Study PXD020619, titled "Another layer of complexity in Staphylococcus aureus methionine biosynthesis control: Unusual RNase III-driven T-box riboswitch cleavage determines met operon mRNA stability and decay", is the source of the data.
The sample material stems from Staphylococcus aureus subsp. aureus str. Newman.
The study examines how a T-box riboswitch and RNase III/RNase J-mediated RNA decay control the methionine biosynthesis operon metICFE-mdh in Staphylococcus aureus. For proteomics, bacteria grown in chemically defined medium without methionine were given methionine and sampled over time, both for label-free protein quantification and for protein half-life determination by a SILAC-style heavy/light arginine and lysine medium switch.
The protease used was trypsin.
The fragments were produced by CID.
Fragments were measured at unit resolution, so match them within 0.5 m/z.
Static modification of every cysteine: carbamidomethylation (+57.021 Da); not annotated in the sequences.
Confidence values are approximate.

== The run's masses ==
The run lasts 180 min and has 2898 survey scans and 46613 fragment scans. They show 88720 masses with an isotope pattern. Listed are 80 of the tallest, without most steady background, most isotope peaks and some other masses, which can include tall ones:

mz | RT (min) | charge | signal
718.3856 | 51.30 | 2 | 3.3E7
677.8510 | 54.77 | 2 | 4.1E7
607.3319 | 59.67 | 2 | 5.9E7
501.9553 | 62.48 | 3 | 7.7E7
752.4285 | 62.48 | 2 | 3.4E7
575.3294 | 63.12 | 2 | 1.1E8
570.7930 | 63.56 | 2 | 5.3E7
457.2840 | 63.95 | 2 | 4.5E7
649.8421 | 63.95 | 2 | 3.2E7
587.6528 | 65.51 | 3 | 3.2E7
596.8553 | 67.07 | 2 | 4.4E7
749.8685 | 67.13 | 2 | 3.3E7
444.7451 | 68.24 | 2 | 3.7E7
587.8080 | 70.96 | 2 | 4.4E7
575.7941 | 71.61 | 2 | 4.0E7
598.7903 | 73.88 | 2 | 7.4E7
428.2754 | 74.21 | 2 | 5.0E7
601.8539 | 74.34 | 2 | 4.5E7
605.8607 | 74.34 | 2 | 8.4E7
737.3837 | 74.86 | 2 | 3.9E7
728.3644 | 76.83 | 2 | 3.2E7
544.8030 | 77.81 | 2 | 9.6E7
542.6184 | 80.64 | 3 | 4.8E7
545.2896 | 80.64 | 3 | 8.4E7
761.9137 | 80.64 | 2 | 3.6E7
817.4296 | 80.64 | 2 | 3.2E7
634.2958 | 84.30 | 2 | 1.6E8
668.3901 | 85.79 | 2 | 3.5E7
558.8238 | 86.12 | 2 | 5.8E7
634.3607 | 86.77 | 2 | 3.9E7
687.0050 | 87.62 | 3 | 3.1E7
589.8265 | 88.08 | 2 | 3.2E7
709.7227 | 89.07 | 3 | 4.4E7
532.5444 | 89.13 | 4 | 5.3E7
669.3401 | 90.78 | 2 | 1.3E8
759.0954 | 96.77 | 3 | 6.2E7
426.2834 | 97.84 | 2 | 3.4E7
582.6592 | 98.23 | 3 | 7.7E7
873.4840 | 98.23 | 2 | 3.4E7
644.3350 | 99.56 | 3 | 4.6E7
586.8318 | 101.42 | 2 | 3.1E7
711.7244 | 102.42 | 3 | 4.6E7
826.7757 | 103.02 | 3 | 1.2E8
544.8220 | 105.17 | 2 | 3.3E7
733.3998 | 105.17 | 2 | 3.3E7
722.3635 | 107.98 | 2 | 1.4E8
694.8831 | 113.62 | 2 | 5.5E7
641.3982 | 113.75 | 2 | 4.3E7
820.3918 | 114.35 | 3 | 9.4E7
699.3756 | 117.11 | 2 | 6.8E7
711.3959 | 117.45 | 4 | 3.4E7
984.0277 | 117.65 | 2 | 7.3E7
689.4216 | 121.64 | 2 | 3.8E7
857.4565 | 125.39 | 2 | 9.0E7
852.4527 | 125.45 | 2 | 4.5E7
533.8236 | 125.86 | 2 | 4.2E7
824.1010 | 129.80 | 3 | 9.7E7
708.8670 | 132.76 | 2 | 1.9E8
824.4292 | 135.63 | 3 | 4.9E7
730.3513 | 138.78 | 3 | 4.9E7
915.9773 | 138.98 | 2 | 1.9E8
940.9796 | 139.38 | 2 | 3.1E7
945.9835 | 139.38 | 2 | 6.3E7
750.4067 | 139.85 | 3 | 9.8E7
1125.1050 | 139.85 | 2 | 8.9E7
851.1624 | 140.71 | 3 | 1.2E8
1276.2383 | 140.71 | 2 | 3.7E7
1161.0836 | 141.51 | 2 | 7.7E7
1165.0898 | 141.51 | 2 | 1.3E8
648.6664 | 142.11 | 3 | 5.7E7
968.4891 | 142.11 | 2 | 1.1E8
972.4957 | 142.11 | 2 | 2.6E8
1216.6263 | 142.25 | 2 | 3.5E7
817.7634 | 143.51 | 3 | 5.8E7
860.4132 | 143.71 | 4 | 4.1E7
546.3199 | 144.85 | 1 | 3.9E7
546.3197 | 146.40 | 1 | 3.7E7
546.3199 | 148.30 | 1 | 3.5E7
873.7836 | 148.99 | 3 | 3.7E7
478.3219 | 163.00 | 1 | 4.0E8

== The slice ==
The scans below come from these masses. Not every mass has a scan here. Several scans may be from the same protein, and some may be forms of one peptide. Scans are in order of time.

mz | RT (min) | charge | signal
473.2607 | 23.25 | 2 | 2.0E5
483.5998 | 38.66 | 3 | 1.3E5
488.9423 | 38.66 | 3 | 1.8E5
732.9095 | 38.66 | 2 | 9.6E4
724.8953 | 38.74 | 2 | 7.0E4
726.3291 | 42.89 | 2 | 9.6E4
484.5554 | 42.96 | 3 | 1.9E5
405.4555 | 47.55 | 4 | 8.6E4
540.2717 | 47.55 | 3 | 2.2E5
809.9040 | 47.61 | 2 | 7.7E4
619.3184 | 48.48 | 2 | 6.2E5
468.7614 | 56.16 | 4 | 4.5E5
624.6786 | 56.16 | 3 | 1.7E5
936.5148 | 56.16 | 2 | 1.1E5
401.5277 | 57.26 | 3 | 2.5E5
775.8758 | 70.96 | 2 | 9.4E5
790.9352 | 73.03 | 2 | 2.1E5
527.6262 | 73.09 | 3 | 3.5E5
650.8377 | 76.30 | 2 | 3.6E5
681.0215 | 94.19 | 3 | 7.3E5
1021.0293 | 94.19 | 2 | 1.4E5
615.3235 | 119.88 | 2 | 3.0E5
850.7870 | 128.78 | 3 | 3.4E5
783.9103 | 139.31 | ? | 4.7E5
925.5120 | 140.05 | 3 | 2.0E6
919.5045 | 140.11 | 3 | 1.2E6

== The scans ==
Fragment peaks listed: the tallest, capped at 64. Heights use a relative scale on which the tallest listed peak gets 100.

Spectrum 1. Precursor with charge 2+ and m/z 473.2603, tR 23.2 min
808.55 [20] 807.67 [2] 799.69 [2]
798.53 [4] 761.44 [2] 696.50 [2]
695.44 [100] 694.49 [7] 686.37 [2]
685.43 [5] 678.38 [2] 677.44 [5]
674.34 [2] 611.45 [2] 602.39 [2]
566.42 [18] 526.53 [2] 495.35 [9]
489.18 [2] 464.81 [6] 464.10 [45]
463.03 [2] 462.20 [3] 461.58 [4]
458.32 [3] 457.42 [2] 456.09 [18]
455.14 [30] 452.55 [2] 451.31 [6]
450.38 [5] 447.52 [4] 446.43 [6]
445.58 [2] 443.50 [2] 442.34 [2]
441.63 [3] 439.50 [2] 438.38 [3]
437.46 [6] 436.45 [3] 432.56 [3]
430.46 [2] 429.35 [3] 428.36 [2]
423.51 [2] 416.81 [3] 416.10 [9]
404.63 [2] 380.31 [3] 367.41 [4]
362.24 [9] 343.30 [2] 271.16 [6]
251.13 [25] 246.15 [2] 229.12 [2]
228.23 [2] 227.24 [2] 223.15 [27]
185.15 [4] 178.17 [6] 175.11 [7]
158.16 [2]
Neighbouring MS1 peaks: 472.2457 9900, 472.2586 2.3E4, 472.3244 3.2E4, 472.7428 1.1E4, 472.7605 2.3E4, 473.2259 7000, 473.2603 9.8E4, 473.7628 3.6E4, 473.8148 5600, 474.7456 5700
Peak annotations:
| m/z | ion |
|---|---|
| 185.15 | y1 +R[+10.0083] |
| 495.35 | y4 +PVN |
| 566.42 | y5 +A |
| 695.44 | y6 +E |
| 808.55 | y7 +I |
| 251.13 | b2 +HI |
| 451.31 | b4 +EA |
| 761.44 | b7 +PVN |
| 677.44 | y6-H2O |
| 362.24 | b3-H2O |
| 223.15 | a2 |
| 464.10 | parent-H2O²⁺ |
| 696.50 | y6 iso1 |
Candidates, best first:
1. HIEAPVNR[+10.0083] (high)
Source protein: 2-dehydropantoate 2-reductase (apbA, A0A0H3KAD7)

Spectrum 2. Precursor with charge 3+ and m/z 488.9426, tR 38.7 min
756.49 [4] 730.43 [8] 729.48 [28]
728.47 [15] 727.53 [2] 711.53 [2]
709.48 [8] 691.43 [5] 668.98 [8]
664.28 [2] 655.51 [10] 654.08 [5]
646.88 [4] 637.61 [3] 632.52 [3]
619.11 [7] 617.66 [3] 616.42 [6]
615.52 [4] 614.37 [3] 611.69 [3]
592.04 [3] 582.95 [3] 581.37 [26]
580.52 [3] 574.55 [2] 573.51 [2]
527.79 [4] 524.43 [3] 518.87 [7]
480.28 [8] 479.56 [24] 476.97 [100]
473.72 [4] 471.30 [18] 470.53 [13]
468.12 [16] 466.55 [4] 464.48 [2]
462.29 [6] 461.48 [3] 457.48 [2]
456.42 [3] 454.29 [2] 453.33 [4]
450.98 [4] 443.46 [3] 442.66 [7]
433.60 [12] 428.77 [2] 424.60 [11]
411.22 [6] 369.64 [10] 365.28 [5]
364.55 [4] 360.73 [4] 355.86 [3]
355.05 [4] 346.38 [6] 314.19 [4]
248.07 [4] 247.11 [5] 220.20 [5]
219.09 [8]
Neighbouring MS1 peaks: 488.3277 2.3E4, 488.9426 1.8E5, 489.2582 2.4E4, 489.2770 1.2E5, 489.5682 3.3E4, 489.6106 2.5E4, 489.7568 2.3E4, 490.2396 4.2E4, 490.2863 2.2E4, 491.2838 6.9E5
Peak annotations:
| m/z | ion |
|---|---|
| 411.22 | y3 +QQK[+8.0142] |
| 524.43 | y4 +L |
| 581.37 | y5 +G |
| 709.48 | y6 +Q |
| 655.51 | b7 |
| 756.49 | b8 +T |
| 471.30 | b10²⁺ +QG |
| 480.28 | b5-NH3 |
Candidates, best first:
1. K[+8.0142]GGVFGTTQGLQQK[+8.0142] (high)
Source protein: Pyruvate dehydrogenase E1 component subunit beta (NWMN_1422, A0A0H3KGN6)

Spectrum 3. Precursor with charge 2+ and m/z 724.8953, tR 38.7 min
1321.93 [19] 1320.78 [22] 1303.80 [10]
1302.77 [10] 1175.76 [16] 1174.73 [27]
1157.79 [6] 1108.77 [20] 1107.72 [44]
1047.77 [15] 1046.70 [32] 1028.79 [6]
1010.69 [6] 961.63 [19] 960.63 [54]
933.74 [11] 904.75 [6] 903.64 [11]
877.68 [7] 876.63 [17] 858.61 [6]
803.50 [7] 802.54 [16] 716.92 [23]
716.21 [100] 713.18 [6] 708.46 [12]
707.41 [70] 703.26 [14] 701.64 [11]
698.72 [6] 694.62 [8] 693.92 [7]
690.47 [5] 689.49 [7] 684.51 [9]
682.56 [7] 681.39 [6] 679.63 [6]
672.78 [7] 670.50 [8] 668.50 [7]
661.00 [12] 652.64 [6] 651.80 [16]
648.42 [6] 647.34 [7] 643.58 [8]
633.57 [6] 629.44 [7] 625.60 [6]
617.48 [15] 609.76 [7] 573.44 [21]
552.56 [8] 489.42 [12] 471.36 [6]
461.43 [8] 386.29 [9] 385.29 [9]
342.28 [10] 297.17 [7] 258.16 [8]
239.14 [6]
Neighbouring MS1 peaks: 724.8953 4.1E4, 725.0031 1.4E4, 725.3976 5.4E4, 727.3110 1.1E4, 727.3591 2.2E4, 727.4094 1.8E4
Peak annotations:
| m/z | ion |
|---|---|
| 573.44 | y5 |
| 701.64 | y6 +Q |
| 802.54 | y7 +T |
| 903.64 | y8 +T |
| 960.63 | y9 +G |
| 1107.72 | y10 +F |
| 1320.78 | y13 +GGV |
| 661.00 | y13²⁺ |
| 342.28 | b4 |
| 489.42 | b5 +F |
| 647.34 | b7 +GT |
| 876.63 | b9 +TQ |
| 933.74 | b10 +G |
| 1046.70 | b11 +L |
| 1174.73 | b12 +Q |
| 1302.77 | b13 +Q |
| 385.29 | y3-H2O |
| 684.51 | y6-NH3 |
| 1303.80 | y13-NH3 |
| 471.36 | b5-H2O |
| 629.44 | b7-H2O |
| 858.61 | b9-H2O |
| 1028.79 | b11-H2O |
| 1157.79 | b12-NH3 |
| 461.43 | a5 |
| 716.21 | parent-H2O²⁺ |
| 803.50 | y7 iso1 |
| 877.68 | b9 iso1 |
| 904.75 | y8 iso1 |
| 961.63 | y9 iso1 |
| 1047.77 | b11 iso1 |
| 1108.77 | y10 iso1 |
| 1175.76 | b12 iso1 |
| 1321.93 | y13 iso1 |
Candidates, best first:
1. KGGVFGTTQGLQQK (high)
Source protein: Pyruvate dehydrogenase E1 component subunit beta (NWMN_1422, A0A0H3KGN6)

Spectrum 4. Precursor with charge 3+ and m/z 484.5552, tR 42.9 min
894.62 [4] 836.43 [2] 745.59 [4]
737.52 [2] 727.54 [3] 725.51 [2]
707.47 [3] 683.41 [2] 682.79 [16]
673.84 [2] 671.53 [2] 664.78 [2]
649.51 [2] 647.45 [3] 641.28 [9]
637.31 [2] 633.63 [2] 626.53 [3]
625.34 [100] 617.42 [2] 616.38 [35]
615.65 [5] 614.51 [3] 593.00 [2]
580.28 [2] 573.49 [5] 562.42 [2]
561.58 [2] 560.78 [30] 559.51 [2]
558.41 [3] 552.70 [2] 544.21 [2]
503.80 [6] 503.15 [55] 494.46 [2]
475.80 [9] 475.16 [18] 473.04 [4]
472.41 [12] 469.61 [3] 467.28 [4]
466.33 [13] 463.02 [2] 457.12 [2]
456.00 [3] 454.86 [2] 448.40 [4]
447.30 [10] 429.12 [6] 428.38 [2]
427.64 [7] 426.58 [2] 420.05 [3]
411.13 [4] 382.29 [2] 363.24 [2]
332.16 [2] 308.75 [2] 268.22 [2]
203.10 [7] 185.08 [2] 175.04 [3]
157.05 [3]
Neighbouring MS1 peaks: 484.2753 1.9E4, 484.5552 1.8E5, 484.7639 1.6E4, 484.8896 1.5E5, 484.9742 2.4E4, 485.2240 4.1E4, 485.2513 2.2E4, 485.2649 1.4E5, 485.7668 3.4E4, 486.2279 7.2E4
Peak annotations:
| m/z | ion |
|---|---|
| 616.38 | y5 |
| 745.59 | y6 +E |
| 503.15 | y8²⁺ +PY |
| 560.78 | y9²⁺ +D |
| 625.34 | y10²⁺ +E |
| 682.79 | y11²⁺ +D |
| 203.10 | b2 +SD |
| 447.30 | b4 +ED |
| 707.47 | b6 +PY |
| 475.80 | b8²⁺ +EN |
| 593.00 | b10²⁺ +PH |
| 429.12 | b4-H2O |
| 448.40 | b4 iso1 |
| 617.42 | y5 iso1 |
Candidates, best first:
1. SDEDPYENPHIK[+8.0142] (high)
Source protein: Coproheme decarboxylase (chdC, A6QEP0)

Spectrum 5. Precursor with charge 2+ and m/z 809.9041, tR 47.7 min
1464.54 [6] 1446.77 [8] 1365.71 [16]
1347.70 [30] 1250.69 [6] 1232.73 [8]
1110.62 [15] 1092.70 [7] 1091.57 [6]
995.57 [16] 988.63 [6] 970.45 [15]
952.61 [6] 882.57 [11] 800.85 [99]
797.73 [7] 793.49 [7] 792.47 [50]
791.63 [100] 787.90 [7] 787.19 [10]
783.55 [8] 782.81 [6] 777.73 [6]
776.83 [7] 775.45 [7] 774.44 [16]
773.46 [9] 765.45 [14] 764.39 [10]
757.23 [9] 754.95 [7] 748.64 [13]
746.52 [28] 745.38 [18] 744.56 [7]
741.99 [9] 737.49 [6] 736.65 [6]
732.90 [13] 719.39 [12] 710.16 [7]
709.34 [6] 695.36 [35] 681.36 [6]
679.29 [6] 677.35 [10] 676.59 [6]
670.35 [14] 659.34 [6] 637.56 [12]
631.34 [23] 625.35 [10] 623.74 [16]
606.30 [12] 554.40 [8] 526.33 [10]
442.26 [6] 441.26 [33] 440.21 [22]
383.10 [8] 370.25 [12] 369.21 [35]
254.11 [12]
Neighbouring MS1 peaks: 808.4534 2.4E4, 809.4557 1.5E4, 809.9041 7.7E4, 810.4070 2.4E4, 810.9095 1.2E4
Peak annotations:
| m/z | ion |
|---|---|
| 254.11 | y2 +VK[+8.0142] |
| 369.21 | y3 +D |
| 631.34 | y5 +FD |
| 746.52 | y6 +D |
| 882.57 | y7 +K[+8.0142] |
| 995.57 | y8 +I |
| 1110.62 | y9 +D |
| 745.38 | y12²⁺ +NEK[+8.0142] |
| 737.49 | b6 |
| 988.63 | b8 +K[+8.0142]D |
| 1250.69 | b10 +FD |
| 1365.71 | b11 +D |
| 732.90 | b12²⁺ +V |
| 1092.70 | y9-H2O |
| 606.30 | b5-H2O |
| 719.39 | b6-H2O |
| 970.45 | b8-H2O |
| 1347.70 | b11-H2O |
| 1446.77 | b12-H2O |
| 709.34 | a6 |
| 800.85 | parent-H2O²⁺ |
| 370.25 | y3 iso1 |
Candidates, best first:
1. ENEK[+8.0142]DIK[+8.0142]DFDDVK[+8.0142] (high)
Source protein: Amino acid ABC transporter, amino acid-binding protein (NWMN_2313, A0A0H3KAB2)

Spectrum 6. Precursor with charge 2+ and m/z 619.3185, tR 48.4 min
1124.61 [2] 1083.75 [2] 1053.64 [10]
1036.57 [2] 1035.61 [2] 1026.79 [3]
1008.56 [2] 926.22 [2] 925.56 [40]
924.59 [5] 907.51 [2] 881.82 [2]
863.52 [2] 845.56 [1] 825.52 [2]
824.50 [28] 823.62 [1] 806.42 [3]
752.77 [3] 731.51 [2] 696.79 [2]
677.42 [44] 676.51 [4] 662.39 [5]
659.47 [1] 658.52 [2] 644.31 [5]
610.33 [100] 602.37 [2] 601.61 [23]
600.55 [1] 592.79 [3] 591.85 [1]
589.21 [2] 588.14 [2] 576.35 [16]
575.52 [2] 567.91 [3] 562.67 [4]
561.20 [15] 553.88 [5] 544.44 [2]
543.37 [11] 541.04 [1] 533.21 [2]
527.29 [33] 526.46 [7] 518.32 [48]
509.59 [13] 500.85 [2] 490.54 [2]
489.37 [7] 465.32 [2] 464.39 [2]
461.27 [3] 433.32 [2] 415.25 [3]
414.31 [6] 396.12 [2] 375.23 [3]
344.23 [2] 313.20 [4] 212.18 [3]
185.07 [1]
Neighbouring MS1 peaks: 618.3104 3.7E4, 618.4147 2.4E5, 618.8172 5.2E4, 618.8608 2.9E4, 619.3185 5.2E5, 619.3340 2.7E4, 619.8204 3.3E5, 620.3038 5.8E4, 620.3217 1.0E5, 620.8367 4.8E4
Peak annotations:
| m/z | ion |
|---|---|
| 212.18 | y2 +GK[+8.0142] |
| 375.23 | y3 +Y |
| 489.37 | y4 +N |
| 576.35 | y5 +S |
| 677.42 | y6 +T |
| 824.50 | y7 +F |
| 925.56 | y8 +T |
| 1053.64 | y9 +Q |
| 527.29 | y9²⁺ |
| 1124.61 | y10 +A |
| 313.20 | b3 +LAQ |
| 414.31 | b4 +T |
| 561.20 | b5 +F |
| 662.39 | b6 +T |
| 863.52 | b8 +SN |
| 806.42 | y7-H2O |
| 907.51 | y8-H2O |
| 1035.61 | y9-H2O |
| 1036.57 | y9-NH3 |
| 518.32 | y9-H2O²⁺ |
| 543.37 | b5-H2O |
| 731.51 | b7-H2O |
| 1008.56 | b9-H2O |
| 610.33 | parent-H2O²⁺ |
| 415.25 | b4 iso1 |
| 490.54 | y4 iso1 |
| 825.52 | y7 iso1 |
Candidates, best first:
1. LAQTFTSNYGK[+8.0142] (high)
Source protein: Amino acid ABC transporter, amino acid-binding protein (NWMN_2313, A0A0H3KAB2)

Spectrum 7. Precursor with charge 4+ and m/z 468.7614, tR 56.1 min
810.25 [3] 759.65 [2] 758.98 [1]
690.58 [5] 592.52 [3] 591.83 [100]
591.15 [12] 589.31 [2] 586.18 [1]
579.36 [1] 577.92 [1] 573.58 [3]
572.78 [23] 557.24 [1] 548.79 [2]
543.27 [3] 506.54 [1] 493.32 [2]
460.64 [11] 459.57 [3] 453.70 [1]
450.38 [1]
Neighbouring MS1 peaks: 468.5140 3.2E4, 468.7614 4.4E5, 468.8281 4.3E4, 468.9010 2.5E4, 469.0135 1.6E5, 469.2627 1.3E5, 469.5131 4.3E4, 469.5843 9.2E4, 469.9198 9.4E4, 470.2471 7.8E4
Peak annotations:
| m/z | ion |
|---|---|
| 690.58 | y11²⁺ |
| 460.64 | y11³⁺ |
| 572.78 | y14³⁺ +AQH |
| 591.83 | y15³⁺ +G |
| 493.32 | b5 |
Candidates, best first:
1. VGAQHPQYVVR[+10.0083]PFIDK[+8.0142] (fairly high)
Source protein: N-acetylglucosamine-6-phosphate deacetylase (nagA, A0A0H3K7G5)

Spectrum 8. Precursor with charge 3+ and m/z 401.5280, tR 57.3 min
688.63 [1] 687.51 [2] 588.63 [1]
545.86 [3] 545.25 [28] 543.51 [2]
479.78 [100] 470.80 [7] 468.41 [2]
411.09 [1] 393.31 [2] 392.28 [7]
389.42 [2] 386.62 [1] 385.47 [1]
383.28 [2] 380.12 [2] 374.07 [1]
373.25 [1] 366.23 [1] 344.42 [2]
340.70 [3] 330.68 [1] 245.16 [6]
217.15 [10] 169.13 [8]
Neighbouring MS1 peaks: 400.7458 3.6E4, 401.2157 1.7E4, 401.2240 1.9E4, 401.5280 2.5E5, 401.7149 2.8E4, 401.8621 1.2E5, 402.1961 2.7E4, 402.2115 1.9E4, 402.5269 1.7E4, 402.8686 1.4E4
Peak annotations:
| m/z | ion |
|---|---|
| 340.70 | y6²⁺ |
| 479.78 | y8²⁺ +YD |
| 545.25 | y9²⁺ +M |
| 245.16 | b2 +LM |
| 389.42 | y7-H2O²⁺ |
| 470.80 | y8-H2O²⁺ |
| 217.15 | a2 |
| 380.12 | a3 |
Candidates, best first:
1. LMYDHGMIGR[+10.0083] (medium)
Source protein: Coproheme decarboxylase (chdC, A6QEP0), if the peptide is right

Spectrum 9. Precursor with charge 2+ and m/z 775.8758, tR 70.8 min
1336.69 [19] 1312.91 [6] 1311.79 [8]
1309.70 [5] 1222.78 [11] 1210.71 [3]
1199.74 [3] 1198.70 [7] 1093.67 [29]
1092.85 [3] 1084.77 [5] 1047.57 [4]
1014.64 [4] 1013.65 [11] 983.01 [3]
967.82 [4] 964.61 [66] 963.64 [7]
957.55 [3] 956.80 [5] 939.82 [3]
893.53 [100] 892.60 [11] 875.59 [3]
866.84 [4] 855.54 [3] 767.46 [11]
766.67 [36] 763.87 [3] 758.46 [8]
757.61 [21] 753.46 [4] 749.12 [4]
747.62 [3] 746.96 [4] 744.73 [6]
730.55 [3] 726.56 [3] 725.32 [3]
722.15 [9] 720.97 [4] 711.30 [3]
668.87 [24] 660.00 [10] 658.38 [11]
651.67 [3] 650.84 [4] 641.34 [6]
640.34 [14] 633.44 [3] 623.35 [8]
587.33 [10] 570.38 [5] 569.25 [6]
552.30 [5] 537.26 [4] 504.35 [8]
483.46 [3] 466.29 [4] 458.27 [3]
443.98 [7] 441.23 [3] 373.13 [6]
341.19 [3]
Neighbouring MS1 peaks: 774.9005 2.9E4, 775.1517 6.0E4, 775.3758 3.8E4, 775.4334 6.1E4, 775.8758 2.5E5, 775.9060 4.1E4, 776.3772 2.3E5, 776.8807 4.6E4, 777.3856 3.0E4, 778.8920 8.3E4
Peak annotations:
| m/z | ion |
|---|---|
| 341.19 | y3 +VSK[+8.0142] |
| 504.35 | y4 +Y |
| 633.44 | y5 +E |
| 893.53 | y7 +PY |
| 964.61 | y8 +A |
| 1093.67 | y9 +E |
| 1222.78 | y10 +E |
| 1336.69 | y11 +N |
| 668.87 | y11²⁺ |
| 458.27 | b4 |
| 587.33 | b5 +E |
| 658.38 | b6 +A |
| 1047.57 | b9 +PYE |
| 1210.71 | b10 +Y |
| 1309.70 | b11 +V |
| 875.59 | y7-H2O |
| 660.00 | y11-H2O²⁺ |
| 441.23 | b4-NH3 |
| 569.25 | b5-H2O |
| 640.34 | b6-H2O |
| 766.67 | parent-H2O²⁺ |
Candidates, best first:
1. TLNEEAPYEYVSK[+8.0142] (high)
Source protein: UDP-N-acetylglucosamine 1-carboxyvinyltransferase 1 (murA1, Q931H5)

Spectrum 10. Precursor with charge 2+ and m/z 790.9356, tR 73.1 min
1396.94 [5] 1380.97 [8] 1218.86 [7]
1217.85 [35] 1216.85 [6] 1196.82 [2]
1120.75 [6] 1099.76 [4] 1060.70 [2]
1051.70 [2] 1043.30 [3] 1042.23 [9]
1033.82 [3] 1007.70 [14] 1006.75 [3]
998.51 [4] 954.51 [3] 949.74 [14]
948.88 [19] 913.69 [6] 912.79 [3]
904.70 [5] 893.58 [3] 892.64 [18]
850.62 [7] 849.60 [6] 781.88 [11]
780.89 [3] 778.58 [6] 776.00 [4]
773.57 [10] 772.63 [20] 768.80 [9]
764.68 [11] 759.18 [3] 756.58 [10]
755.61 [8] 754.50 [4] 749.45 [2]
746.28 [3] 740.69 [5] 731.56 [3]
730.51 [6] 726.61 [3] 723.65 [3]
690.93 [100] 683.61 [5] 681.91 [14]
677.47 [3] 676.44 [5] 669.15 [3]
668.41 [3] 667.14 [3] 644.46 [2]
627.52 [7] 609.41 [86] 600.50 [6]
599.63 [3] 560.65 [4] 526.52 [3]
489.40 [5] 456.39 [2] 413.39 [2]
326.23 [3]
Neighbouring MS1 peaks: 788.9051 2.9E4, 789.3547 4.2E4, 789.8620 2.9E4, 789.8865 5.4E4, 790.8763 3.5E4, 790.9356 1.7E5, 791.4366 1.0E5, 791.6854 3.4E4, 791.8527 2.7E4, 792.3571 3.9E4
Peak annotations:
| m/z | ion |
|---|---|
| 413.39 | y3 +IDR[+10.0083] |
| 526.52 | y4 +I |
| 627.52 | y5 +T |
| 756.58 | y6 +E |
| 892.64 | y7 +K[+8.0142] |
| 1007.70 | y8 +D |
| 1120.75 | y9 +L |
| 1217.85 | y10 +P |
| 609.41 | y10²⁺ |
| 1380.97 | y11 +Y |
| 690.93 | y11²⁺ |
| 740.69 | y12²⁺ +V |
| 954.51 | b8 |
| 1396.94 | b12 |
| 681.91 | y11-H2O²⁺ |
| 781.88 | parent-H2O²⁺ |
| 893.58 | y7 iso1 |
| 1218.86 | y10 iso1 |
Candidates, best first:
1. TVYPLDK[+8.0142]ETIIDR[+10.0083] (high)
Source protein: Pyruvate dehydrogenase E1 component subunit beta (NWMN_1422, A0A0H3KGN6)

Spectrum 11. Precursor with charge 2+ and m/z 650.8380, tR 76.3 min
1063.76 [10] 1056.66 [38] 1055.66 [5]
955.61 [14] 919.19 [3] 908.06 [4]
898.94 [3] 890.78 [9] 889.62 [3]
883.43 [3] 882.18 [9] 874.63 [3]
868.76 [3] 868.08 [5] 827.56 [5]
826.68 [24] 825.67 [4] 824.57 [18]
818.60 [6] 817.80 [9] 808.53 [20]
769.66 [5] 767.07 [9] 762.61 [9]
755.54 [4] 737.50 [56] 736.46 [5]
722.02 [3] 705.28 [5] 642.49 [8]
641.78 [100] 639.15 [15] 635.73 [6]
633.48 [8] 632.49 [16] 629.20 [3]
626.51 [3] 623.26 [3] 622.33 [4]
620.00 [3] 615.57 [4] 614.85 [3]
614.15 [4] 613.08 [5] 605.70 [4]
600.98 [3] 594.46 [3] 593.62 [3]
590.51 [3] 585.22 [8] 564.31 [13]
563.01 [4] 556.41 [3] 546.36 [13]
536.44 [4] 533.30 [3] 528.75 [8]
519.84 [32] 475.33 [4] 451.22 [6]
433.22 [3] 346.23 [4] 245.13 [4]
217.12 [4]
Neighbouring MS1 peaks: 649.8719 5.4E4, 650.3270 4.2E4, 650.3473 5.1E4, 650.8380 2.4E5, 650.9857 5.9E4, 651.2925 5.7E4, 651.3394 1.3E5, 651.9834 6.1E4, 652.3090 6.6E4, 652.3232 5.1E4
Peak annotations:
| m/z | ion |
|---|---|
| 737.50 | y7 |
| 808.53 | y8 +A |
| 955.61 | y9 +F |
| 1056.66 | y10 +T |
| 245.13 | b2 +IM |
| 346.23 | b3 +T |
| 564.31 | b5 +FA |
| 889.62 | b8 +PEV |
| 622.33 | y6-H2O |
| 519.84 | y10-H2O²⁺ |
| 475.33 | b4-H2O |
| 546.36 | b5-H2O |
| 536.44 | a5 |
| 641.78 | parent-H2O²⁺ |
Candidates, best first:
1. IMTFAPEVEGAK[+8.0142] (high)
Source protein: N-acetylglucosamine-6-phosphate deacetylase (nagA, A0A0H3K7G5)

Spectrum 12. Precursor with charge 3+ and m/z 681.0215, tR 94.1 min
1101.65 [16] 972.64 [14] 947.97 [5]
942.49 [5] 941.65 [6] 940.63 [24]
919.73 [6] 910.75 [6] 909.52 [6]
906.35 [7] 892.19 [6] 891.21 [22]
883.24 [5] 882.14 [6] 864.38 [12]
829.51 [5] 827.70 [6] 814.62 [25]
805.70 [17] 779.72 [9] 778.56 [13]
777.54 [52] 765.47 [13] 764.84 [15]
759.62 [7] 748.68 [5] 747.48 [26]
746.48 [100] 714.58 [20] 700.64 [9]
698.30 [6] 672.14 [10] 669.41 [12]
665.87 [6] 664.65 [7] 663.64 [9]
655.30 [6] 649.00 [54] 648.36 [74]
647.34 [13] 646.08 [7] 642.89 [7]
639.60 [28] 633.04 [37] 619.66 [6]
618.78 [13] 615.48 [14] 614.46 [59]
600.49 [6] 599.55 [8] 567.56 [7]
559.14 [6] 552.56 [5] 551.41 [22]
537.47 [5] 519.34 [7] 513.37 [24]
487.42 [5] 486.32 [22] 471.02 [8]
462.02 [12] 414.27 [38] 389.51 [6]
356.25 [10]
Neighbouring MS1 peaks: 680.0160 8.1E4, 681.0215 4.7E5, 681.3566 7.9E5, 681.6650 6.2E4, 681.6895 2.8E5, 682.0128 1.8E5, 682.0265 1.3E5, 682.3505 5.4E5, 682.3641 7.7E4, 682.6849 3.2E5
Peak annotations:
| m/z | ion |
|---|---|
| 414.27 | y4 |
| 513.37 | y5 +V |
| 614.46 | y6 +T |
| 777.54 | y7 +Y |
| 940.63 | y8 +Y |
| 471.02 | y8²⁺ |
| 648.36 | y11²⁺ +PEE |
| 891.21 | y15²⁺ |
| 647.34 | b5 |
| 746.48 | b6 +V |
| 972.64 | b8 +PE |
| 1101.65 | b9 +E |
| 551.41 | b9²⁺ |
| 633.04 | b10²⁺ +Y |
| 714.58 | b11²⁺ +Y |
| 764.84 | b12²⁺ +T |
| 814.62 | b13²⁺ +V |
| 919.73 | b15²⁺ +PL |
| 462.02 | y8-H2O²⁺ |
| 639.60 | y11-H2O²⁺ |
| 805.70 | b13-H2O²⁺ |
| 615.48 | y6 iso1 |
| 747.48 | b6 iso1 |
| 778.56 | y7 iso1 |
| 941.65 | y8 iso1 |
Candidates, best first:
1. FLKEEVPEEYYTVPLGK (high)
Source protein: Pyruvate dehydrogenase E1 component subunit beta (NWMN_1422, A0A0H3KGN6)

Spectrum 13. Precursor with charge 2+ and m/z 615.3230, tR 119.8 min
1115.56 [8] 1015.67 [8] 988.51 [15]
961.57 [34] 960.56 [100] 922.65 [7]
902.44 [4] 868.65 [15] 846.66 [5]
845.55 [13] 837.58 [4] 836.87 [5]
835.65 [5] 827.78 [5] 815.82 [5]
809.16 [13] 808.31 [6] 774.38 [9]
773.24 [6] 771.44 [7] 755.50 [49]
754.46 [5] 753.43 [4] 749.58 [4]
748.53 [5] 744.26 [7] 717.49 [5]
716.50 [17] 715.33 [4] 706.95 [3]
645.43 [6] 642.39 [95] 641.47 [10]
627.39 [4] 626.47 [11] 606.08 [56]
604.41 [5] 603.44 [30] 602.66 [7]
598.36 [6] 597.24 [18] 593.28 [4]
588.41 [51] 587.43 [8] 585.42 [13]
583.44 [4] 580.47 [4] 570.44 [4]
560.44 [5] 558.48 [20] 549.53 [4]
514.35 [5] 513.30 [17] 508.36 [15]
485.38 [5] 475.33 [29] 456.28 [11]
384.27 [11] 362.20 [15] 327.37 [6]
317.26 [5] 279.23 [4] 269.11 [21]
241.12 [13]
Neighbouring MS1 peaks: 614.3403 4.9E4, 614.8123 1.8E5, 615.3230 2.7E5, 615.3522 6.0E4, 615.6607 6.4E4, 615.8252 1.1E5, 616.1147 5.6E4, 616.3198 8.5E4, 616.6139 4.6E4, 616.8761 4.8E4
Peak annotations:
| m/z | ion |
|---|---|
| 456.28 | y4 |
| 585.42 | y5 +E |
| 642.39 | y6 +G |
| 755.50 | y7 +L |
| 868.65 | y8 +I |
| 1015.67 | y9 +F |
| 508.36 | y9²⁺ |
| 362.20 | b3 +DVF |
| 475.33 | b4 +I |
| 588.41 | b5 +L |
| 645.43 | b6 +G |
| 774.38 | b7 +E |
| 988.51 | b9 +DV |
| 570.44 | b5-H2O |
| 560.44 | a5 |
| 960.56 | a9 |
| 606.08 | parent-H2O²⁺ |
Candidates, best first:
1. DVFILGEDVGR[+10.0083] (high)
Source protein: Pyruvate dehydrogenase E1 component subunit beta (NWMN_1422, A0A0H3KGN6)

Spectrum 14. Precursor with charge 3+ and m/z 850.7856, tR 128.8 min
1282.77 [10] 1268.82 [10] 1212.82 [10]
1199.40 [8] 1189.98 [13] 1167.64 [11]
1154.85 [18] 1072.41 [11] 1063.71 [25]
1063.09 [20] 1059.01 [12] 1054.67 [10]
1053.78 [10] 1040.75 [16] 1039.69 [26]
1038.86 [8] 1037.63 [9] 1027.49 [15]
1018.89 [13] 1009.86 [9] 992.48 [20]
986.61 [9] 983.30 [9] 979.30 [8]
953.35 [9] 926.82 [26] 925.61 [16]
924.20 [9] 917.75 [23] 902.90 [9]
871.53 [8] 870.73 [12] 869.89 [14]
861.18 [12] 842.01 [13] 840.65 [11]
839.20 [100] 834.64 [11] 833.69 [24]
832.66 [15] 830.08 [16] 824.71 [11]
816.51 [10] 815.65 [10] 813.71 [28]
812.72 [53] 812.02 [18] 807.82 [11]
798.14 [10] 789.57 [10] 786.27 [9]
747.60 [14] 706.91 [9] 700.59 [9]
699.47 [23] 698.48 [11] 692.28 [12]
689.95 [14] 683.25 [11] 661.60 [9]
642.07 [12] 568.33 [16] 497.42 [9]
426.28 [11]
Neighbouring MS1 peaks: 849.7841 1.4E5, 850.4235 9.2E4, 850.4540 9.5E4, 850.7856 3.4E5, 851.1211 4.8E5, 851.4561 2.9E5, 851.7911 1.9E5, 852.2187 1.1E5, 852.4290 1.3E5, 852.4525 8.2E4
Peak annotations:
| m/z | ion |
|---|---|
| 426.28 | y4 |
| 497.42 | y5 +A |
| 568.33 | y6 +A |
| 699.47 | y7 +M |
| 812.72 | y8 +I |
| 925.61 | y9 +I |
| 1039.69 | y10 +N |
| 1167.64 | y11 +Q |
| 1268.82 | y12 +T |
| 840.65 | y17²⁺ |
| 1282.77 | b13 |
| 642.07 | b13²⁺ |
| 926.82 | b18²⁺ |
| 1063.09 | b21²⁺ +MAA |
| 1037.63 | b10-H2O |
| 1027.49 | b20²⁺ or a10 |
| 700.59 | y7 iso1 |
| 1040.75 | y10 iso1 |
Candidates, best first:
1. GTSIHLDFPSVGATQNIIMAASLAK[+8.0142] (fairly high)
Source protein: UDP-N-acetylglucosamine 1-carboxyvinyltransferase 1 (murA1, Q931H5)

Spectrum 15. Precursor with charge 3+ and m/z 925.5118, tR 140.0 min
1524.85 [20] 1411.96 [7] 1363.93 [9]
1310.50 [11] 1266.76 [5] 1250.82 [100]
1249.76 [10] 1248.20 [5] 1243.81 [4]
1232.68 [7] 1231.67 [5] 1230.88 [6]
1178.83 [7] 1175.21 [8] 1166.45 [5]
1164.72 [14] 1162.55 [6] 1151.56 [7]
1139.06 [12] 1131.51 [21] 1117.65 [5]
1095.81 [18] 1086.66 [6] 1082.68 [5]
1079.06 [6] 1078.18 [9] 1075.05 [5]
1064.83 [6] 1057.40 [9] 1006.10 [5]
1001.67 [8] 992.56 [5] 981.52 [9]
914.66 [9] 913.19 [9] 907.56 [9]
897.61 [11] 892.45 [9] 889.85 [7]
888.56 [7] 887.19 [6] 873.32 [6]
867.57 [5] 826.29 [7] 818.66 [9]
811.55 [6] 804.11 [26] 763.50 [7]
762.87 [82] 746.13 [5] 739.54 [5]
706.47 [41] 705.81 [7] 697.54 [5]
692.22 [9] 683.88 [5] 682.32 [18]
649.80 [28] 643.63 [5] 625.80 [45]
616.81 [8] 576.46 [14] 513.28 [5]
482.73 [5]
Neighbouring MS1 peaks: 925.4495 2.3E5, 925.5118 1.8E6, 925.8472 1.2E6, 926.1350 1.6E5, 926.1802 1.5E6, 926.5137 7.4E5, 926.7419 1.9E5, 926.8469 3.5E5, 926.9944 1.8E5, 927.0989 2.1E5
Peak annotations:
| m/z | ion |
|---|---|
| 513.28 | y5 |
| 739.54 | y7 +II |
| 867.57 | y8 +Q |
| 981.52 | y9 +N |
| 1082.68 | y10 +T |
| 1250.82 | y12 +PA |
| 625.80 | y12²⁺ |
| 1363.93 | y13 +L |
| 682.32 | y13²⁺ |
| 818.66 | b7 |
| 1151.56 | b10 +FAD |
| 576.46 | b10²⁺ |
| 649.80 | b11²⁺ +F |
| 1411.96 | b12 +I |
| 706.47 | b12²⁺ |
| 1524.85 | b13 +L |
| 762.87 | b13²⁺ |
| 811.55 | b14²⁺ +P |
| 897.61 | b16²⁺ +AT |
| 1075.05 | b19²⁺ +NQI |
| 1131.51 | b20²⁺ +I |
| 1175.21 | b21²⁺ +S |
| 1232.68 | y12-H2O |
| 888.56 | b16-H2O²⁺ |
Candidates, best first:
1. R[+10.0083]PIAEIQFADFILPATNQIISEAAK[+8.0142] (high)
Source protein: Pyruvate dehydrogenase E1 component subunit beta (NWMN_1422, A0A0H3KGN6)

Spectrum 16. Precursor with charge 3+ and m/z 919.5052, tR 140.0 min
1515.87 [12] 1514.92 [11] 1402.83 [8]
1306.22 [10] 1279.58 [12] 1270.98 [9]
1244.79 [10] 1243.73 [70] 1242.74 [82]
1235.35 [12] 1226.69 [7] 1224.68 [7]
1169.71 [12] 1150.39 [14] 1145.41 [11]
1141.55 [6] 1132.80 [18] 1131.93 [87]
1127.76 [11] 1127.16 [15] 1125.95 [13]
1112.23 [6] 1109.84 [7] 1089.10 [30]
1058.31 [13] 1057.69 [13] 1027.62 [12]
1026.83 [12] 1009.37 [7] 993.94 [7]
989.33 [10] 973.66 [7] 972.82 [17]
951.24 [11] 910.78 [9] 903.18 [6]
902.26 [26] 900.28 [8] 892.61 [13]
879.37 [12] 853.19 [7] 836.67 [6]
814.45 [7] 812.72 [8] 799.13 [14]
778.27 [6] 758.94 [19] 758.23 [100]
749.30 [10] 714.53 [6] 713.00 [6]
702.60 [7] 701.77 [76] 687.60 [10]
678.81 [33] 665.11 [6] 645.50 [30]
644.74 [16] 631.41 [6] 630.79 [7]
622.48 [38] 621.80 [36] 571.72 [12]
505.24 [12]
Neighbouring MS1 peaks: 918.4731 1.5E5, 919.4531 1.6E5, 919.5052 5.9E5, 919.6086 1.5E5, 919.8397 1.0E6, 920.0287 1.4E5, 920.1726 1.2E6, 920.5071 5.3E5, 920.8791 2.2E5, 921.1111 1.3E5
Peak annotations:
| m/z | ion |
|---|---|
| 505.24 | y5 |
| 1145.41 | y11 |
| 1242.74 | y12 +P |
| 621.80 | y12²⁺ |
| 678.81 | y13²⁺ +L |
| 1141.55 | b10 |
| 644.74 | b11²⁺ +F |
| 701.77 | b12²⁺ +I |
| 1514.92 | b13 +L |
| 758.23 | b13²⁺ |
| 714.53 | y7-NH3 |
| 1224.68 | y12-H2O |
| 892.61 | b16²⁺ or y17-H2O²⁺ |
| 1243.73 | y12 iso1 |
| 1515.87 | b13 iso1 |
Candidates, best first:
1. RPIAEIQFADFILPATNQIISEAAK (fairly high)
Source protein: Pyruvate dehydrogenase E1 component subunit beta (NWMN_1422, A0A0H3KGN6)

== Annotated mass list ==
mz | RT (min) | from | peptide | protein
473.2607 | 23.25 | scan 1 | HIEAPVNR[+10.0083] | apbA
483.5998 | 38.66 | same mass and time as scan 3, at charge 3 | KGGVFGTTQGLQQK | Pyruvate dehydrogenase E1 component subunit beta (A0A0H3KGN6)
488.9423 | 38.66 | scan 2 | K[+8.0142]GGVFGTTQGLQQK[+8.0142] | Pyruvate dehydrogenase E1 component subunit beta (A0A0H3KGN6)
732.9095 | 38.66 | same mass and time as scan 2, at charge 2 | K[+8.0142]GGVFGTTQGLQQK[+8.0142] | Pyruvate dehydrogenase E1 component subunit beta (A0A0H3KGN6)
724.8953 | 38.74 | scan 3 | KGGVFGTTQGLQQK | Pyruvate dehydrogenase E1 component subunit beta (A0A0H3KGN6)
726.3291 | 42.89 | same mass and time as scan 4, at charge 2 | SDEDPYENPHIK[+8.0142] | chdC
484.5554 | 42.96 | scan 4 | SDEDPYENPHIK[+8.0142] | chdC
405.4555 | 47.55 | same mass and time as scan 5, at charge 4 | ENEK[+8.0142]DIK[+8.0142]DFDDVK[+8.0142] | Amino acid ABC transporter, amino acid-binding protein (A0A0H3KAB2)
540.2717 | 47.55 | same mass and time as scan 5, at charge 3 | ENEK[+8.0142]DIK[+8.0142]DFDDVK[+8.0142] | Amino acid ABC transporter, amino acid-binding protein (A0A0H3KAB2)
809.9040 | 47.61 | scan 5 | ENEK[+8.0142]DIK[+8.0142]DFDDVK[+8.0142] | Amino acid ABC transporter, amino acid-binding protein (A0A0H3KAB2)
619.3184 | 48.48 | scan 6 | LAQTFTSNYGK[+8.0142] | Amino acid ABC transporter, amino acid-binding protein (A0A0H3KAB2)
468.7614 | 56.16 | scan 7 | VGAQHPQYVVR[+10.0083]PFIDK[+8.0142] | nagA
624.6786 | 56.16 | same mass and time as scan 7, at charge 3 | VGAQHPQYVVR[+10.0083]PFIDK[+8.0142] | nagA
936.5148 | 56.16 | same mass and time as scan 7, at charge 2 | VGAQHPQYVVR[+10.0083]PFIDK[+8.0142] | nagA
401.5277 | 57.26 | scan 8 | LMYDHGMIGR[+10.0083] (uncertain) | chdC, if the peptide is right
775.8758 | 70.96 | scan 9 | TLNEEAPYEYVSK[+8.0142] | murA1
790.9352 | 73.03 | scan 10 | TVYPLDK[+8.0142]ETIIDR[+10.0083] | Pyruvate dehydrogenase E1 component subunit beta (A0A0H3KGN6)
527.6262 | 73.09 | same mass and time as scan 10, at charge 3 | TVYPLDK[+8.0142]ETIIDR[+10.0083] | Pyruvate dehydrogenase E1 component subunit beta (A0A0H3KGN6)
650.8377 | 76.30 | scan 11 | IMTFAPEVEGAK[+8.0142] | nagA
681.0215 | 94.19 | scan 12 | FLKEEVPEEYYTVPLGK | Pyruvate dehydrogenase E1 component subunit beta (A0A0H3KGN6)
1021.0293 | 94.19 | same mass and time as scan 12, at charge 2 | FLKEEVPEEYYTVPLGK | Pyruvate dehydrogenase E1 component subunit beta (A0A0H3KGN6)
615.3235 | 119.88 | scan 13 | DVFILGEDVGR[+10.0083] | Pyruvate dehydrogenase E1 component subunit beta (A0A0H3KGN6)
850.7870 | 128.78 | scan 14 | GTSIHLDFPSVGATQNIIMAASLAK[+8.0142] | murA1
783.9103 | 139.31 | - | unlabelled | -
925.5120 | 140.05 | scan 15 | R[+10.0083]PIAEIQFADFILPATNQIISEAAK[+8.0142] | Pyruvate dehydrogenase E1 component subunit beta (A0A0H3KGN6)
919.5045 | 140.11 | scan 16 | RPIAEIQFADFILPATNQIISEAAK | Pyruvate dehydrogenase E1 component subunit beta (A0A0H3KGN6)

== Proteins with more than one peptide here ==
- Scans 2, 3, 10, 12, 13, 15 and 16: 5 peptides of Pyruvate dehydrogenase E1 component subunit beta (NWMN_1422, A0A0H3KGN6). These scans cover residues 23-47, 76-100, 179-195 and 238-250 of its 327 residues.
- Scans 5 and 6: 2 peptides of Amino acid ABC transporter, amino acid-binding protein (NWMN_2313, A0A0H3KAB2). These scans cover residues 127-139 and 143-153 of its 259 residues.
- Scans 7 and 11: 2 peptides of N-acetylglucosamine-6-phosphate deacetylase (nagA, A0A0H3K7G5). These scans cover residues 149-164 and 178-189 of its 393 residues.
- Scans 9 and 14: 2 peptides of UDP-N-acetylglucosamine 1-carboxyvinyltransferase 1 (murA1, Q931H5). These scans cover residues 81-93 and 157-181 of its 421 residues.